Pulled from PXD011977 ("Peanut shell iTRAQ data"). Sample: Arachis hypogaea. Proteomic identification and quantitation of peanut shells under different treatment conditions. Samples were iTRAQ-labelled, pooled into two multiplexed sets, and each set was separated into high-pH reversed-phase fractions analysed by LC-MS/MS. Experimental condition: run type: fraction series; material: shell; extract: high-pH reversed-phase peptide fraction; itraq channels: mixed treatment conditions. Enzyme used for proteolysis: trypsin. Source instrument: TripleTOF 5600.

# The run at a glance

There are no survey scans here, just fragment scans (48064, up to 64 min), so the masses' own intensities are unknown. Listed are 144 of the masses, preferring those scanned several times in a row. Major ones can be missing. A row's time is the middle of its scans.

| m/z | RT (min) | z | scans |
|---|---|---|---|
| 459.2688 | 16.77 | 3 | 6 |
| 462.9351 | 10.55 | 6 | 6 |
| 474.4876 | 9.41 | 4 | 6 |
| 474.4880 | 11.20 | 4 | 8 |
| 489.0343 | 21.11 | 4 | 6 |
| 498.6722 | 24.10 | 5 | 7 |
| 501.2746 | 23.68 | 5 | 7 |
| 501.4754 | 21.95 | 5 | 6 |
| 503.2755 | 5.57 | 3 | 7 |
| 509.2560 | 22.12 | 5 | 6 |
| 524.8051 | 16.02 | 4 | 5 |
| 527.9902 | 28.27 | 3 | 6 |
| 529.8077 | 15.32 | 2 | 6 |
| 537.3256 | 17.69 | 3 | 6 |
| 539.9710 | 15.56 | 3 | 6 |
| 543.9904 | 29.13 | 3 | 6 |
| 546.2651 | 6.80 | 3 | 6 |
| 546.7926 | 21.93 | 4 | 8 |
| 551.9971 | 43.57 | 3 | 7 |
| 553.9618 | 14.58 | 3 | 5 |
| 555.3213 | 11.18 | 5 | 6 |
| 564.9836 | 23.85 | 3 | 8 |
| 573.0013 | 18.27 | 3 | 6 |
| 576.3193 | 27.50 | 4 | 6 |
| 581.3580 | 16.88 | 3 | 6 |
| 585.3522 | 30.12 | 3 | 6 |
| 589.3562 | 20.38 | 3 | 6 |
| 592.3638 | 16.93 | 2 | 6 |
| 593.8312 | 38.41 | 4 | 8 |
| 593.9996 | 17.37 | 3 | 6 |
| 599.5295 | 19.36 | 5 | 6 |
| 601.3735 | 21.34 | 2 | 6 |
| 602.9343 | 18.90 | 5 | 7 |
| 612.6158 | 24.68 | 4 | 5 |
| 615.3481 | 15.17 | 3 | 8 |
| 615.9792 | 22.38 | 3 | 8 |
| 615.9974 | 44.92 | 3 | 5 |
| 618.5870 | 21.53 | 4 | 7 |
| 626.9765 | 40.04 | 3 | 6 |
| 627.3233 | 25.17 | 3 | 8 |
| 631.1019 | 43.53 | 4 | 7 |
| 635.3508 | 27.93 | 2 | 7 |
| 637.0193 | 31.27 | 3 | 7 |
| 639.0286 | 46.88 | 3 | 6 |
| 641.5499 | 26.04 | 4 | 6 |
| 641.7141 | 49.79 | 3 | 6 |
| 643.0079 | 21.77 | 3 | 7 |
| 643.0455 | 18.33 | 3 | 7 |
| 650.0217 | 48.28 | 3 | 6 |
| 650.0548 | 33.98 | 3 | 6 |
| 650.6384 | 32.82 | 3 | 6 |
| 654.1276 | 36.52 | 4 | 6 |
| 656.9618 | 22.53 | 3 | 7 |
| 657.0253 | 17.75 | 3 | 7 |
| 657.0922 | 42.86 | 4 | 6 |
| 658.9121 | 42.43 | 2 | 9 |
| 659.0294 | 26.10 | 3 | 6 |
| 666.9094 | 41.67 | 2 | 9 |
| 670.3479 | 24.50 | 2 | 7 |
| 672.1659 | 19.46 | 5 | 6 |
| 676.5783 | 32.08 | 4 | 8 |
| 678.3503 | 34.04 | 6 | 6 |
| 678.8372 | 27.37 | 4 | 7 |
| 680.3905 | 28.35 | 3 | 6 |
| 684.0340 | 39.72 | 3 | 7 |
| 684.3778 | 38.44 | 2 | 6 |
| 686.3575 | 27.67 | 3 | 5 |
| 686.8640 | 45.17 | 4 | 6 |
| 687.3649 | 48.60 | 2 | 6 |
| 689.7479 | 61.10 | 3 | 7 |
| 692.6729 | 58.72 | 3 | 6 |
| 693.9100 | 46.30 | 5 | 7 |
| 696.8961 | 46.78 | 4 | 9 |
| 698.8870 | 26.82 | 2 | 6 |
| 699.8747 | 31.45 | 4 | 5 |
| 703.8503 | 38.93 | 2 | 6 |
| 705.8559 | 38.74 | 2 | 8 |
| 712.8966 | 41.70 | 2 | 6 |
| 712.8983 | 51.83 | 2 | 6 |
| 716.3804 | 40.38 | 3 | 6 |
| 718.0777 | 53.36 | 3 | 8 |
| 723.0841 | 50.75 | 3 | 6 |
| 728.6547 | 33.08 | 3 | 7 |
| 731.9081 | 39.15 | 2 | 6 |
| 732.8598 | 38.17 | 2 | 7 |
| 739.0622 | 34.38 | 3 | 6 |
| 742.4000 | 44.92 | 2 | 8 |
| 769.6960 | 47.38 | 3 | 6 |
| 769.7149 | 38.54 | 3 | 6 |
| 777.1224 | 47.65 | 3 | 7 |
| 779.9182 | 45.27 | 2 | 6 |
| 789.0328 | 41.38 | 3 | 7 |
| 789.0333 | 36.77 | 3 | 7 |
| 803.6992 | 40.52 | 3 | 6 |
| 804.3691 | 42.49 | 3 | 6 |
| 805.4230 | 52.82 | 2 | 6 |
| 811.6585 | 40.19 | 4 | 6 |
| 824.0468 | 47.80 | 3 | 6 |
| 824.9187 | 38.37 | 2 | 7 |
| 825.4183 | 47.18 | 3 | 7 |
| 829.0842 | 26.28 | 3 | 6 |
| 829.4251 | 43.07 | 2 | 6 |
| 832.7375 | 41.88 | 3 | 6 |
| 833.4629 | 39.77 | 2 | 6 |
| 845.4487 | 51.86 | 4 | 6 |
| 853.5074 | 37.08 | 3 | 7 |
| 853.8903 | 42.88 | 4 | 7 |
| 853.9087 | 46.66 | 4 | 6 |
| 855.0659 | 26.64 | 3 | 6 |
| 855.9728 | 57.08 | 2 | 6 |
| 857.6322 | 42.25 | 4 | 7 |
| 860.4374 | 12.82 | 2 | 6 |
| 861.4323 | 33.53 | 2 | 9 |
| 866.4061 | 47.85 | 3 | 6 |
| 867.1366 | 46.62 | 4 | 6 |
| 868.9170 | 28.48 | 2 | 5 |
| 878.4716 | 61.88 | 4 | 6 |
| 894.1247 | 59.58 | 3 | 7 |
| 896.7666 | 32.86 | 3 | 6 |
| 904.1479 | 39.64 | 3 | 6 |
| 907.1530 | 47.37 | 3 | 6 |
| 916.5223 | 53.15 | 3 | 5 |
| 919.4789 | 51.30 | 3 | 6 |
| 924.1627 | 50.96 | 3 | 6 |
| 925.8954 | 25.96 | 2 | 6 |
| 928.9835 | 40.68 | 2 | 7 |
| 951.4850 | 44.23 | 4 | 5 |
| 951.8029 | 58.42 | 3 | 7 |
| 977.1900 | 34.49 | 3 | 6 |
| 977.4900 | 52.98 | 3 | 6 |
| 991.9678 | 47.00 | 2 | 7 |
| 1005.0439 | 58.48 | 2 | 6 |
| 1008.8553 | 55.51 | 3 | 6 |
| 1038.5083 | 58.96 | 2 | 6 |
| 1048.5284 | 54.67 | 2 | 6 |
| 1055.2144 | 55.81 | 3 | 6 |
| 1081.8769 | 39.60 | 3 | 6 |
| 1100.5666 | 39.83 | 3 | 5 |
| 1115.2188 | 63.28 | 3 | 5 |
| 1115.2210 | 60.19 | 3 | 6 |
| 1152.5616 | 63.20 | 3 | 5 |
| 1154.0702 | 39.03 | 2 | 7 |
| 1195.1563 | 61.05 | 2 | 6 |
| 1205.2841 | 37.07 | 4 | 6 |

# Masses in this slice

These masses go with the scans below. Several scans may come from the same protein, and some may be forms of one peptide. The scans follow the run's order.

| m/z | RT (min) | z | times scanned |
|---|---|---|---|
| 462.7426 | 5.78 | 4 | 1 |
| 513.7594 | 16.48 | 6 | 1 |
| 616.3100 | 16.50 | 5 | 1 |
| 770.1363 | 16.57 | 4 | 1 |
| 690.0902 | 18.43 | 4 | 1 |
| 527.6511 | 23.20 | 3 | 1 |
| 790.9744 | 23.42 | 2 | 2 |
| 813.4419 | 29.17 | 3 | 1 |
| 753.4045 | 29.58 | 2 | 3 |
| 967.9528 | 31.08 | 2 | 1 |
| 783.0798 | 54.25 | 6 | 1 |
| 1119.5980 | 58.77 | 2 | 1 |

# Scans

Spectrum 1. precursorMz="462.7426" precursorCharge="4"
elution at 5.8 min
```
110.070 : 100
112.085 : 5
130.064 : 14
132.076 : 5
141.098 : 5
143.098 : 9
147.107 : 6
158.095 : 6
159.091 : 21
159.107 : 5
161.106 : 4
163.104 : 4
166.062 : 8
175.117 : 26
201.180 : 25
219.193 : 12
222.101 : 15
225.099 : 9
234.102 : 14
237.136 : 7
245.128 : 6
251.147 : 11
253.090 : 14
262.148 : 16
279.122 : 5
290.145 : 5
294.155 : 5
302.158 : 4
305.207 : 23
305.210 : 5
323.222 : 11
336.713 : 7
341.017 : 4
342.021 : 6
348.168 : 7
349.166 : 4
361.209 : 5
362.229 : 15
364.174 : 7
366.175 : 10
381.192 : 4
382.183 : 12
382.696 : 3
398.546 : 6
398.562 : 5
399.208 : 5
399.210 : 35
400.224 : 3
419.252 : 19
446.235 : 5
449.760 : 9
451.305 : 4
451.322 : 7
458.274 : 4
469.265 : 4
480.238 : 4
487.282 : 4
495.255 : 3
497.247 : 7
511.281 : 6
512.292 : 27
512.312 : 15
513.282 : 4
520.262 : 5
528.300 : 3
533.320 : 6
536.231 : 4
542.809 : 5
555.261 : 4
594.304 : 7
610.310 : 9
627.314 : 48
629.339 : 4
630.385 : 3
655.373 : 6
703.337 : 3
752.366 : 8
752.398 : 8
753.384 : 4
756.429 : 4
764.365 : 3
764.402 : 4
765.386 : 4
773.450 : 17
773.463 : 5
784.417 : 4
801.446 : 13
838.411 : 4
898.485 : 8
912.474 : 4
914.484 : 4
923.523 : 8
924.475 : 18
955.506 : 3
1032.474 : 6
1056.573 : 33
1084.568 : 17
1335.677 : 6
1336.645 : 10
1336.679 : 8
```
Interpreted peaks: imm H at 110.07; y5 at 627.31; y3 at 399.21; y4 at 512.29; y1 at 175.12; imm W at 159.09; b2 at 419.25; p 2+ at 924.48; b7 at 1084.57; a5 at 773.45; y2 at 262.15; b1 at 362.23; internal HD at 253.09; b5 at 801.45; y3-NH3 at 382.18; internal IH at 251.15; internal HDI at 366.18; b6 2+ at 449.76; internal HS at 225.10; b6 at 898.49; b9 at 1336.68; b4 2+ at 336.71; y2-NH3 at 245.13; y1-NH3 at 158.10; b4-NH3 at 655.37; whole tag at 305.21; b9 3+ at 446.24; y3-H2O at 381.19; b5-NH3 at 784.42; y4-NH3 at 495.26; y6 at 764.37; y6 2+ at 382.70
What it could be:
- (+304.21)-GGPREPWHDIHSR (near certain)

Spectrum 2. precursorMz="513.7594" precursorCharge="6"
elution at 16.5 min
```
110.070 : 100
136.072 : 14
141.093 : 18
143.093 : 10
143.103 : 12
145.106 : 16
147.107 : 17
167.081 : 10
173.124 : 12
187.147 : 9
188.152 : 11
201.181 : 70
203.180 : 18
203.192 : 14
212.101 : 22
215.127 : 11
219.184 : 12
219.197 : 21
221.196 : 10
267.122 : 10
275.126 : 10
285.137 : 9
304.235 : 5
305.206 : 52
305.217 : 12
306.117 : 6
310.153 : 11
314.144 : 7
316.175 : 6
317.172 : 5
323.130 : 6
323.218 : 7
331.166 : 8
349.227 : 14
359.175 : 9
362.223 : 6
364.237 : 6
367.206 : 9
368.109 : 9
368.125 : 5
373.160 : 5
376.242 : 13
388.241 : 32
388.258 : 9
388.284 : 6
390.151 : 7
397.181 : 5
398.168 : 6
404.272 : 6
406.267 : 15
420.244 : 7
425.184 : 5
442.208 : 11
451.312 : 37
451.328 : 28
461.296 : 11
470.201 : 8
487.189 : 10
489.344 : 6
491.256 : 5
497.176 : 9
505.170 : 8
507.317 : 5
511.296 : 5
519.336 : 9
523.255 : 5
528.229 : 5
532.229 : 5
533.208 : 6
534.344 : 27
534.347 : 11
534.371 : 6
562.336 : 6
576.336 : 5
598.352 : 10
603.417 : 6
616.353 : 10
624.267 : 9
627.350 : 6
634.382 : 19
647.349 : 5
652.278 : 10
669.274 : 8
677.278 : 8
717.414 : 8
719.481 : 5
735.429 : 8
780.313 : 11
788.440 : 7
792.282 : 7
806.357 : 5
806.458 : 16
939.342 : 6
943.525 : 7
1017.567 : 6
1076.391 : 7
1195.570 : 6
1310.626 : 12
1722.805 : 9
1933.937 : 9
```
Interpreted peaks: imm H at 110.07; y1 at 451.31; b3 at 634.38; b5 at 806.46; b1 at 406.27; b9 at 1310.63; internal TAH at 310.15; y2 at 598.35; b3-H2O at 616.35; internal PNF at 359.18; b14 at 1933.94; b2 at 519.34; b12 at 1722.81; b4 at 735.43; b4-H2O at 717.41; internal HHD at 390.15; b5-H2O at 788.44; b6 at 943.53
What it could be:
- (+304.21)-TLDTAHHDDFHQPNFAGASIM(+15.99)K(+304.21) (near certain)

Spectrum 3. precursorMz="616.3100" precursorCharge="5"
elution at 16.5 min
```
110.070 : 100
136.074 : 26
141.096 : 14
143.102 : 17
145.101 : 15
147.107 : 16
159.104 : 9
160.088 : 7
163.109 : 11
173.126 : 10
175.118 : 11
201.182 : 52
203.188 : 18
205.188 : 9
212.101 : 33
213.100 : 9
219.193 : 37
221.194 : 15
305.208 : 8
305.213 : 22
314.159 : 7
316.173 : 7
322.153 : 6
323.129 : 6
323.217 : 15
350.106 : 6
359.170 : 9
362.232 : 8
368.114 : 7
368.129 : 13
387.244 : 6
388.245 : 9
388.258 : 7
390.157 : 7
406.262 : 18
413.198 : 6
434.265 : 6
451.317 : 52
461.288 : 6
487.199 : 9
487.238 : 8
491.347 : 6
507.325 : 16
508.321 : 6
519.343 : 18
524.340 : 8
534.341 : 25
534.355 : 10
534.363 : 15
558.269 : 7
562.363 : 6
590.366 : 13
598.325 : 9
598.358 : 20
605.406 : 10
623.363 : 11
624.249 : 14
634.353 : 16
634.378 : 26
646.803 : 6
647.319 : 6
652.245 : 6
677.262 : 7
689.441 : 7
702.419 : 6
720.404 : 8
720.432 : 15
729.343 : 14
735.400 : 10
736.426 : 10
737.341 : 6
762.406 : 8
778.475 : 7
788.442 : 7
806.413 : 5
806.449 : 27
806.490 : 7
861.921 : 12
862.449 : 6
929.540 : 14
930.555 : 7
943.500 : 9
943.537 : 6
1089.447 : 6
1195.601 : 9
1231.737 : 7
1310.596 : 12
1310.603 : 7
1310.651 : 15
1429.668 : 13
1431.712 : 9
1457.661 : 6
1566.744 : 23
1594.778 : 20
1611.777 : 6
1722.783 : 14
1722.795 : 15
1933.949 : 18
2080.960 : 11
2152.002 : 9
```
The same neutral mass as scan 2, at another charge and at about the same time. Recurring here: scan 2's b1, b2, b3, b5, b9, b12, y1 and y2.
Interpreted peaks: imm H at 110.07; y1 at 451.32; b5 at 806.45; b3 at 634.38; whole tag at 305.21; b11 at 1594.78; y2 at 598.36; b1 at 406.26; b2 at 519.34; b9 at 1310.65; b12 at 1722.80; b10 2+ at 729.34; b12 2+ at 861.92; b15 at 2080.96; y2-CH4SO at 534.36; b16 at 2152.00; internal PNF at 359.17; b8 at 1195.60; b6 at 943.50; b5-H2O at 788.44; internal PNFAGA at 558.27; a2 at 491.35; b9-H2O 2+ at 646.80
What it could be:
- (+304.21)-TLDTAHHDDFHQPNFAGASIM(+15.99)K(+304.21) (near certain)

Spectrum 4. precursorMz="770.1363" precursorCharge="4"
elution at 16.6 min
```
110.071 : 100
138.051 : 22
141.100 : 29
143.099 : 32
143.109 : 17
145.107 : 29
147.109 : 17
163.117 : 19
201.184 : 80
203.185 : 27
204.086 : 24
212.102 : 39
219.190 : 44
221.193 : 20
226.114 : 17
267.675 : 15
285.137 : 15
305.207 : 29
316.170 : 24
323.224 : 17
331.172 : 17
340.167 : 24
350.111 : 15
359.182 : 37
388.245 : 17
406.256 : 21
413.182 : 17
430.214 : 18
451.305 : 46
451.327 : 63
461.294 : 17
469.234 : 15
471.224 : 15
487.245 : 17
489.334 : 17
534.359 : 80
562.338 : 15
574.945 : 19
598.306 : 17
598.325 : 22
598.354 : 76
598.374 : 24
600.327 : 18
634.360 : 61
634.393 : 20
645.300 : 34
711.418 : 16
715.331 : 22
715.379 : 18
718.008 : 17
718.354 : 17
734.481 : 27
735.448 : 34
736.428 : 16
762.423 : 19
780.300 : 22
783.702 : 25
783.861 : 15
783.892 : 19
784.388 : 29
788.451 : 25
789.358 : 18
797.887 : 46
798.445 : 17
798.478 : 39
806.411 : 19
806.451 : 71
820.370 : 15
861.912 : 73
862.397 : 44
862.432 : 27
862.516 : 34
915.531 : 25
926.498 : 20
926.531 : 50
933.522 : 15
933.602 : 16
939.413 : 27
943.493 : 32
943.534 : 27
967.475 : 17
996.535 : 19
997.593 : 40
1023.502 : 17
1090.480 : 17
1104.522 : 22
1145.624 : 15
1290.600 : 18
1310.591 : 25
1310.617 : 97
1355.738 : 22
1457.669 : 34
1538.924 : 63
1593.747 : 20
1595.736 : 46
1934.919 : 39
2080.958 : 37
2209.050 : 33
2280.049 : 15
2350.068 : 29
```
The same neutral mass as scan 3, at another charge and at about the same time. Recurring here: that scan's b1, b5, b12 2+, b15 and y2.
Interpreted peaks: imm H at 110.07; b9 at 1310.62; y2-CH4SO at 534.36; y2 at 598.35; b12 2+ at 861.91; b5 at 806.45; b3 at 634.36; y6 at 926.53; b11 2+ at 797.89; y4 at 798.48; b15 at 2080.96; b14 3+ at 645.30; b10 at 1457.67; b17 at 2209.05; b19-NH3 at 2350.07; b5-H2O at 788.45; y10 at 1355.74; b1 at 406.26; b12 3+ at 574.95; b8 2+ at 598.31; b16 3+ at 718.01; b14 2+ at 967.48; b18 at 2280.05
What it could be:
- (+304.21)-TLDTAHHDDFHQPNFAGASIM(+15.99)K(+304.21) (near certain)

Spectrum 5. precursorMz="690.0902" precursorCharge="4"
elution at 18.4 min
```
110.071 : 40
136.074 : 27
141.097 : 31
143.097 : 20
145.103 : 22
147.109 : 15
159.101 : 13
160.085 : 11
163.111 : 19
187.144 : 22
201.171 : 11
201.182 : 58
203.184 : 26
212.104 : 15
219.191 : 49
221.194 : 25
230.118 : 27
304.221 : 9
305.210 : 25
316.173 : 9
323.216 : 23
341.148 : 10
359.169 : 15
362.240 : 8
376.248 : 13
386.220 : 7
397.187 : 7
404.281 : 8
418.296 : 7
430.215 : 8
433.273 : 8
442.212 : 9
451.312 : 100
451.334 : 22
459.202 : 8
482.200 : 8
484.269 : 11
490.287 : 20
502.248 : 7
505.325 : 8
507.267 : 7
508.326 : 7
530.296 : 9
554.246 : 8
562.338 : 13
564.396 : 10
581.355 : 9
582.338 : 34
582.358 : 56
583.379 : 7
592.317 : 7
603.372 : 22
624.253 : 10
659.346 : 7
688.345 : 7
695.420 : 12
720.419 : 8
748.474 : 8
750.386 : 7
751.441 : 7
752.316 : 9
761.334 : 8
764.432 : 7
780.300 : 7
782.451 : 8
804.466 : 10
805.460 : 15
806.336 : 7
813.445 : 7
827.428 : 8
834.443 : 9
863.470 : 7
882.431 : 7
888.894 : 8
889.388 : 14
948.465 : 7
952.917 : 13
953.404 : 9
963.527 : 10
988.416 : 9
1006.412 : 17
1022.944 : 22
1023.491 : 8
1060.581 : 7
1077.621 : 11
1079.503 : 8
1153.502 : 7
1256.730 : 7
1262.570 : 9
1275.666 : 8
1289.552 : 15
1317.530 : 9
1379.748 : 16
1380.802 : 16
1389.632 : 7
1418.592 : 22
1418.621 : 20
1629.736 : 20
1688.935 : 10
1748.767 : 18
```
Interpreted peaks: y1 at 451.31; y2 at 582.36; imm H at 110.07; whole tag at 305.21; a2 at 187.14; b19-H2O 2+ at 1022.94; b12 at 1418.62; b14 at 1629.74; b9 at 1006.41; internal PNF at 359.17; b15 2+ 13C at 889.39; b17 2+ at 952.92; b9-H2O at 988.42; b15 2+ at 888.89; b20-H2O 2+ at 1079.50; b14-H2O 2+ at 806.34; b10 at 1153.50; b5 at 502.25
What it could be:
- TLDTAHHDDFHQPNFAGASIMK(+304.21) (very likely)

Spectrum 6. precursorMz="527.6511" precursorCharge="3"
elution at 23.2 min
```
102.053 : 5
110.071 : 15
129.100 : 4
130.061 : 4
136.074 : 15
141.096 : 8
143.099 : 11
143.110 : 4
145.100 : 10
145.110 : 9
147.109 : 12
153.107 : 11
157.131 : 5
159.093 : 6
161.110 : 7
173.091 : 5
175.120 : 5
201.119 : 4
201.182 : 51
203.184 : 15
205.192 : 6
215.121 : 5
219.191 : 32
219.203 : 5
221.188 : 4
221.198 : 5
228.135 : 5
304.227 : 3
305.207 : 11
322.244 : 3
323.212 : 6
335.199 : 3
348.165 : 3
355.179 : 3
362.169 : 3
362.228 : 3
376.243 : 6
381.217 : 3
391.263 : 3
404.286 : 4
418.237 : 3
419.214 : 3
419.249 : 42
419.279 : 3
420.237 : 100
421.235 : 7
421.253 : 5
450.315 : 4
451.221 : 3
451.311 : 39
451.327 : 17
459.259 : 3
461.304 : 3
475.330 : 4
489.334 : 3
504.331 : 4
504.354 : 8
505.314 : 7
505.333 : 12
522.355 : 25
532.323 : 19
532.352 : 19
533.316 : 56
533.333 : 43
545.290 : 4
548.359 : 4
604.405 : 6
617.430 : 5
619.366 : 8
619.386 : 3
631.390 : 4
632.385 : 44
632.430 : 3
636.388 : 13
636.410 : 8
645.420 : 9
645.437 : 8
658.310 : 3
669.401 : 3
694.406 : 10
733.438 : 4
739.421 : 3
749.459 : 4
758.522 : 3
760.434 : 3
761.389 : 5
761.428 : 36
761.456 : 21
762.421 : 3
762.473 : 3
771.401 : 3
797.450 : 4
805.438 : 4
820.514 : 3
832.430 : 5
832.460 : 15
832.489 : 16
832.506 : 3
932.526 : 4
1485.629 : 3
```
Interpreted peaks: b1 at 420.24; b2 at 533.32; b3 at 632.39; y1 at 451.31; b4 at 761.43; y2 at 522.36; b5 at 832.46; y3 at 636.39; a2 at 505.33; whole tag at 305.21; y3-NH3 at 619.37; a3 at 604.41; imm E at 102.05; y6-NH3 at 932.53; y4 at 749.46; y5 at 820.51
What it could be:
- (+304.21)-DIVEALNAK(+304.21) (near certain)

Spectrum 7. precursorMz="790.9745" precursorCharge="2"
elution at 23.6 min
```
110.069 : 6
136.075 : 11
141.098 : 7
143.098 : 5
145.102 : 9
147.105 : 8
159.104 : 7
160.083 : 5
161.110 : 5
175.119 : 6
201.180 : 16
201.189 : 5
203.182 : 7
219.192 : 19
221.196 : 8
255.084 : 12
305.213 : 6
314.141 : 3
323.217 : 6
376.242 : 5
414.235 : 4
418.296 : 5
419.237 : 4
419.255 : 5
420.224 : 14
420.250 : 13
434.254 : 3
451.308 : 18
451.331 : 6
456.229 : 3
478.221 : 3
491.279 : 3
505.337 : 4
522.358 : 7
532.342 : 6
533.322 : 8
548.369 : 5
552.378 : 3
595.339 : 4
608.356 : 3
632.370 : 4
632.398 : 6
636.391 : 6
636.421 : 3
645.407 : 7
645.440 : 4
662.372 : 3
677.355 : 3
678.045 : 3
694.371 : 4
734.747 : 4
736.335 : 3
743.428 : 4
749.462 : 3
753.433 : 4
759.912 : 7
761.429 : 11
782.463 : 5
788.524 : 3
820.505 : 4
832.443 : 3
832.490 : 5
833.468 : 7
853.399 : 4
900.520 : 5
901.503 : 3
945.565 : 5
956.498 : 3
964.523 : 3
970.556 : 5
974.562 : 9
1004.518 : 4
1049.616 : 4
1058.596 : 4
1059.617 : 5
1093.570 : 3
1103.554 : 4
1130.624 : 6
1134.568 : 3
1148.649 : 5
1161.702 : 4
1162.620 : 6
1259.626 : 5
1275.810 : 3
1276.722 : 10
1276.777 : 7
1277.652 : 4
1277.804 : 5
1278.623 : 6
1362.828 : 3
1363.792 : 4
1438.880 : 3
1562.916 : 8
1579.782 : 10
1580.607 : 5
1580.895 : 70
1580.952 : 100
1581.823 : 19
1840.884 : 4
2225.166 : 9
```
Interpreted peaks: p at 1580.95; b4 at 761.43; b2 at 533.32; y2 at 522.36; y3 at 636.39; b8 at 1130.62; whole tag at 305.21; b7 at 1059.62; b6 at 945.57; b1 at 418.30; p-NH3 2+ at 782.46; a2 at 505.34; y5 at 820.51; b4-H2O at 743.43; b3 at 662.37
What it could be:
- (+304.21)-IDEVAINAK(+304.21) (long shot)
- (+304.21)-DIVEALNAK(+304.21) (long shot)

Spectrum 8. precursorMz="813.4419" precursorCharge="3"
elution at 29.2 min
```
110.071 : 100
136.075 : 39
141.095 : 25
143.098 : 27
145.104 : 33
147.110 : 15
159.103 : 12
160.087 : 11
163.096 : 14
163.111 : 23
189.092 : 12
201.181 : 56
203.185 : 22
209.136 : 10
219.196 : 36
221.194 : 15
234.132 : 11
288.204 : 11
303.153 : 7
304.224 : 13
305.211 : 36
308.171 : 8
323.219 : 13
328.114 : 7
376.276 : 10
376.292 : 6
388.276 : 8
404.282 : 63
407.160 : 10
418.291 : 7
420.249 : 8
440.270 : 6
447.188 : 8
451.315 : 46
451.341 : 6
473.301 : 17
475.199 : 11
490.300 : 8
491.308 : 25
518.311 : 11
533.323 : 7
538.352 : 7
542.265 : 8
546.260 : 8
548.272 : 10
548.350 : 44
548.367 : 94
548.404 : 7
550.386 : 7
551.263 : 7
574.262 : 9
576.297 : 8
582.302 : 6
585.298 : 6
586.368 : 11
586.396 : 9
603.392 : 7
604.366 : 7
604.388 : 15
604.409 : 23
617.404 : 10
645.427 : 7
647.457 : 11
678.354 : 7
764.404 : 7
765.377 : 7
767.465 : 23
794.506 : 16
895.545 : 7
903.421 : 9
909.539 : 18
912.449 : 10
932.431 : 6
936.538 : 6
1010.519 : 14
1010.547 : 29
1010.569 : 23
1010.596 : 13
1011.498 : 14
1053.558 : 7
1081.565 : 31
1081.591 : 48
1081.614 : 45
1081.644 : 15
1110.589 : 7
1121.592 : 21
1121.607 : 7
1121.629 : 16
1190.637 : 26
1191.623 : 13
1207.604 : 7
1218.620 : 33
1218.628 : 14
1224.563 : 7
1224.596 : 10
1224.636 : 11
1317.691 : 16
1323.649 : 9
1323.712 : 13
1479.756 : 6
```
Interpreted peaks: imm H at 110.07; y2 at 548.37; b1 at 404.28; b7 at 1081.59; y1 at 451.32; imm Y at 136.08; whole tag at 305.21; b6 at 1010.55; a8 at 1190.64; b2 at 491.31; b4 at 767.47; y5 at 909.54; b2-H2O at 473.30; y4 at 794.51; b9 at 1317.69; b3 at 604.39; b8 at 1218.63; b3-H2O at 586.40; internal AHV at 308.17; internal PDN(+0.98) at 328.11; y7 at 1121.61; a1 at 376.29
What it could be:
- (+304.21)-VSLYQDAHVPDN(+0.98)FVPK(+304.21) (near certain)

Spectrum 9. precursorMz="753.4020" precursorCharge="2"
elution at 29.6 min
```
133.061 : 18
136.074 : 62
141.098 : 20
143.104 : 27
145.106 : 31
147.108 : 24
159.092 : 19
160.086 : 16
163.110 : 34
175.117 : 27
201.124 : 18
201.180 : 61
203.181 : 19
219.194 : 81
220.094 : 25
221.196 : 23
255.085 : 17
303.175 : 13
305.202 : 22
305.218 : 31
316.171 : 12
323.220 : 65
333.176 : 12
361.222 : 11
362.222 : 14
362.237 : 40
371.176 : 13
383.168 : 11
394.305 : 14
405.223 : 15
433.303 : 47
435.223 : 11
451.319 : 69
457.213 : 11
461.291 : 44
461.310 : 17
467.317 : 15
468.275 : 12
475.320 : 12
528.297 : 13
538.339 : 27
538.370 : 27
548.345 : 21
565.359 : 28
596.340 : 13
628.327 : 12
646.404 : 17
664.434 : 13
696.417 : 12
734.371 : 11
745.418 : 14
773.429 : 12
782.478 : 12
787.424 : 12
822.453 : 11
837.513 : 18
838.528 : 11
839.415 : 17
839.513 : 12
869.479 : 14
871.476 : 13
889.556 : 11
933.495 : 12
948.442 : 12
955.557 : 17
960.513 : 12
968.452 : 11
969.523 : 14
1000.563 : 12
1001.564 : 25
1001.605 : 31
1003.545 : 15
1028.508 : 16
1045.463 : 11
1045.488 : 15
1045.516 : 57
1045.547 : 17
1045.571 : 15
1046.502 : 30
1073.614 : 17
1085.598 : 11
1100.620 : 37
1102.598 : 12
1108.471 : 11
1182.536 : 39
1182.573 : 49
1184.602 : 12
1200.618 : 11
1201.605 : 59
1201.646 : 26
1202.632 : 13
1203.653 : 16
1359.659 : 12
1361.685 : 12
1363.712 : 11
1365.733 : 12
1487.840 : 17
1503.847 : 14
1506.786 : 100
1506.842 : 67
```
Interpreted peaks: imm Y at 136.07; y8 at 1045.52; a2 at 433.30; b1 at 362.24; y1 at 175.12; b2 at 461.31; b8 at 1203.65; b6 at 969.52; y2 at 303.18; y7 at 948.44; b5 at 822.45
What it could be:
- (+304.21)-GVPYTFFSQR (likely)

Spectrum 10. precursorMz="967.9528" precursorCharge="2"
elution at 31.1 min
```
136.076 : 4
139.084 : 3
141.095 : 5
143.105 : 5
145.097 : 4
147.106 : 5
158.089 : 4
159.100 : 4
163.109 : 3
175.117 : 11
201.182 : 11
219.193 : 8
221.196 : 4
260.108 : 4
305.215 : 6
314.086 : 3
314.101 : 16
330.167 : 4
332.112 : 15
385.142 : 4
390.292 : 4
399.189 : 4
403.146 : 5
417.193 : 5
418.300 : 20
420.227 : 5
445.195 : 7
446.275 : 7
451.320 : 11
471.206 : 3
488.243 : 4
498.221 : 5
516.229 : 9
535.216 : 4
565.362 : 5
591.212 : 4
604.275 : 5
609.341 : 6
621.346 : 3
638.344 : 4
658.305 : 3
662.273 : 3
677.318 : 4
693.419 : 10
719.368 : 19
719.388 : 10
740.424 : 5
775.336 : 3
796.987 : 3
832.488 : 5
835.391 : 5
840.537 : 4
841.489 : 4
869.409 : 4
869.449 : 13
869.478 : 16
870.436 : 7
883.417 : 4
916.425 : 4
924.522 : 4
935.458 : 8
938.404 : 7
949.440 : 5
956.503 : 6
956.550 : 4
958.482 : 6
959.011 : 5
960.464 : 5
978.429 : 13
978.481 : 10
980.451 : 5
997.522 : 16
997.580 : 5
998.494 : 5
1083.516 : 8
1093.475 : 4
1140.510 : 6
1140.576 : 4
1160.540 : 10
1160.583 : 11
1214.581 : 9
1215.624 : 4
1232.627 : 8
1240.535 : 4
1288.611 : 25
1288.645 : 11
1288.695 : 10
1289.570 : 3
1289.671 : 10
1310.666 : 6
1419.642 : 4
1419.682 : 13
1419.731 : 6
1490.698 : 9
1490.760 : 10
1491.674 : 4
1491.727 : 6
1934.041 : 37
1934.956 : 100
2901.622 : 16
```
Interpreted peaks: y8 at 997.52; b3-H2O at 314.10; b3 at 332.11; y7 at 869.45; y12 at 1419.68; y11 at 1288.65; y9 at 1160.58; y1 at 175.12; b5 at 516.23; y10-NH3 at 1214.58; b4 at 445.20; b9 at 938.40; y4 at 446.28; y5 at 609.34; b5-H2O at 498.22; internal AMG at 260.11; imm Y at 136.08; internal SEI at 330.17; b8 at 775.34
What it could be:
- DSEIAMGAYQPYYLSAR (near certain)

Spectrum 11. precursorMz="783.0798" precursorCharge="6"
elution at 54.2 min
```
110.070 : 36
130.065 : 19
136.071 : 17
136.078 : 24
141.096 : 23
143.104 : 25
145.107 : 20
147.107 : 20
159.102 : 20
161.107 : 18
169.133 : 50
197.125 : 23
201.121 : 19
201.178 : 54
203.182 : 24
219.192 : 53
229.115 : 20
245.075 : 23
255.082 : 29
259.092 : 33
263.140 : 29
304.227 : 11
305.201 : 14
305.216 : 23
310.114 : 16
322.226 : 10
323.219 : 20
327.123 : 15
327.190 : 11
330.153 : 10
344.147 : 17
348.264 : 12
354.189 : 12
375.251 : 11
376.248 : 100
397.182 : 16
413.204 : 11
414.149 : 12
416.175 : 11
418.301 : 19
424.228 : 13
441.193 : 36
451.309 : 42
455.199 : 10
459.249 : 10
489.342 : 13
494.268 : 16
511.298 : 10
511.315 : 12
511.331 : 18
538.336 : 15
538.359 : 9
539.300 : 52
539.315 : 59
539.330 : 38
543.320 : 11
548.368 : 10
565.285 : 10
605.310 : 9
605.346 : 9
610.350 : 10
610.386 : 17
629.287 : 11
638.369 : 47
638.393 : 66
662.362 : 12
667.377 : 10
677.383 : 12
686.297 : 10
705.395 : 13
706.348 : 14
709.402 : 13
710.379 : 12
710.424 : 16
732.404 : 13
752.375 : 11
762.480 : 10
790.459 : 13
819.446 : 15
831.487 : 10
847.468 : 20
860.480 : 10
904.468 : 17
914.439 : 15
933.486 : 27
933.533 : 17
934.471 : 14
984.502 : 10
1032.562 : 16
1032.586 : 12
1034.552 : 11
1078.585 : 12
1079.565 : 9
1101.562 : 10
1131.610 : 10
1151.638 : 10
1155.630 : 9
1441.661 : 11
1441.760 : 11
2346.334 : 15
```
Interpreted peaks: b1 at 376.25; b3 at 638.39; b2 at 539.32; imm H at 110.07; imm Y at 136.08; whole tag at 305.22; y5 at 847.47; a3 at 610.39; y5 2+ at 424.23; a2 at 511.32; b7 at 1078.59; a1 at 348.26; y3 2+ at 327.19; y2 at 538.36
What it could be:
- (+304.21)-AYVPVEDVLDGEEVDRWVEILDEDK(+304.21)NPIHGN(+0.98)SK(+304.21) (toss-up)

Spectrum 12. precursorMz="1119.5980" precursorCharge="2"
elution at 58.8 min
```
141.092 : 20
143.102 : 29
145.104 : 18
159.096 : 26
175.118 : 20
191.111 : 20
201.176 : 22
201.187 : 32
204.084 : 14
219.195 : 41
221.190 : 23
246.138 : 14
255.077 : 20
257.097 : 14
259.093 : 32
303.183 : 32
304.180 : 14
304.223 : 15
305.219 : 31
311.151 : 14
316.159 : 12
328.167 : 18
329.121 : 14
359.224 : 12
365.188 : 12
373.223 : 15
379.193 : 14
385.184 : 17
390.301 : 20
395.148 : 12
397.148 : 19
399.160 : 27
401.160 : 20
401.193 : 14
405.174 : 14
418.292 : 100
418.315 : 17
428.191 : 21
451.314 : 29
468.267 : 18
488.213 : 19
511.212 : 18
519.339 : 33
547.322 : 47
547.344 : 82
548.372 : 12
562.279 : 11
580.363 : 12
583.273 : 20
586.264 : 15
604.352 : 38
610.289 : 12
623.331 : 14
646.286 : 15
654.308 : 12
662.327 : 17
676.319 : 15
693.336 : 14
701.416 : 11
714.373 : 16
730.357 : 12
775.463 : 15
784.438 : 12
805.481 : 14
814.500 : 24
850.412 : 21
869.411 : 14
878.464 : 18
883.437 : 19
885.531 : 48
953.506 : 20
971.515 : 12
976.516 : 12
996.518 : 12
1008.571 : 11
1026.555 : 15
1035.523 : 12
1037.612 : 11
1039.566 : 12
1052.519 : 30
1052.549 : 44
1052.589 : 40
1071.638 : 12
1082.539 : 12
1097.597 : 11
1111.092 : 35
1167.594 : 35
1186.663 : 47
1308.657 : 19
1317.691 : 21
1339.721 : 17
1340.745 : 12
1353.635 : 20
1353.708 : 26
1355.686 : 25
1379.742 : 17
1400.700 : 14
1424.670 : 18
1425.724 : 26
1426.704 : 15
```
Interpreted peaks: b1 at 418.29; b2 at 547.34; b6 at 885.53; b8 at 1186.66; y8 at 1052.55; b3 at 604.35; y9 at 1167.59; p-NH3 2+ at 1111.09; a2 at 519.34; y2 at 303.18; b5 at 814.50; y1 at 175.12; y10 at 1353.64; a1 at 390.30; y11 at 1424.67; internal FEQ at 405.17; y5 at 693.34; y8-NH3 at 1035.52; b4 at 701.42
What it could be:
- (+304.21)-LEGPIAWDVLFNFEQR (near certain)

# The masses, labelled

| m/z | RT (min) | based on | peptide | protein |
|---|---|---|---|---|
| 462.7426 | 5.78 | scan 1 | (+304.21)-GGPREPWHDIHSR | plda2 |
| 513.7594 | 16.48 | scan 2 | (+304.21)-TLDTAHHDDFHQPNFAGASIM(+15.99)K(+304.21) | plda2 |
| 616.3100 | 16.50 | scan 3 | (+304.21)-TLDTAHHDDFHQPNFAGASIM(+15.99)K(+304.21) | plda2 |
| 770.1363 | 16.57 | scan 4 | (+304.21)-TLDTAHHDDFHQPNFAGASIM(+15.99)K(+304.21) | plda2 |
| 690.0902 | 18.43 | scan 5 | TLDTAHHDDFHQPNFAGASIMK(+304.21) | plda2 |
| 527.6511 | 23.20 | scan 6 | (+304.21)-DIVEALNAK(+304.21) | plda2 |
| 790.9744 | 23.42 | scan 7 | (+304.21)-IDEVAINAK(+304.21) (only a guess) | - |
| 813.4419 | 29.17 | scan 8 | (+304.21)-VSLYQDAHVPDN(+0.98)FVPK(+304.21) | plda2 |
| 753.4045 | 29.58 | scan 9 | (+304.21)-GVPYTFFSQR (uncertain) | plda2, if the peptide is right |
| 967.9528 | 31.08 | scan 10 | DSEIAMGAYQPYYLSAR | plda2 |
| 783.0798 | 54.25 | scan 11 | (+304.21)-AYVPVEDVLDGEEVDRWVEILDEDK(+304.21)NPIHGN(+0.98)SK(+304.21) (only a guess) | plda2, if the peptide is right |
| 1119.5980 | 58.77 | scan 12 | (+304.21)-LEGPIAWDVLFNFEQR | plda2 |

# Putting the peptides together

- Scans 1, 2, 3, 4, 5, 6, 8, 10 and 12: 6 peptides of Phospholipase D (plda2, Q2HWT8). These scans cover residues 180-195, 374-424, 598-606 and 686-702 of its 807 residues. Scans 9 and 11 may belong here too.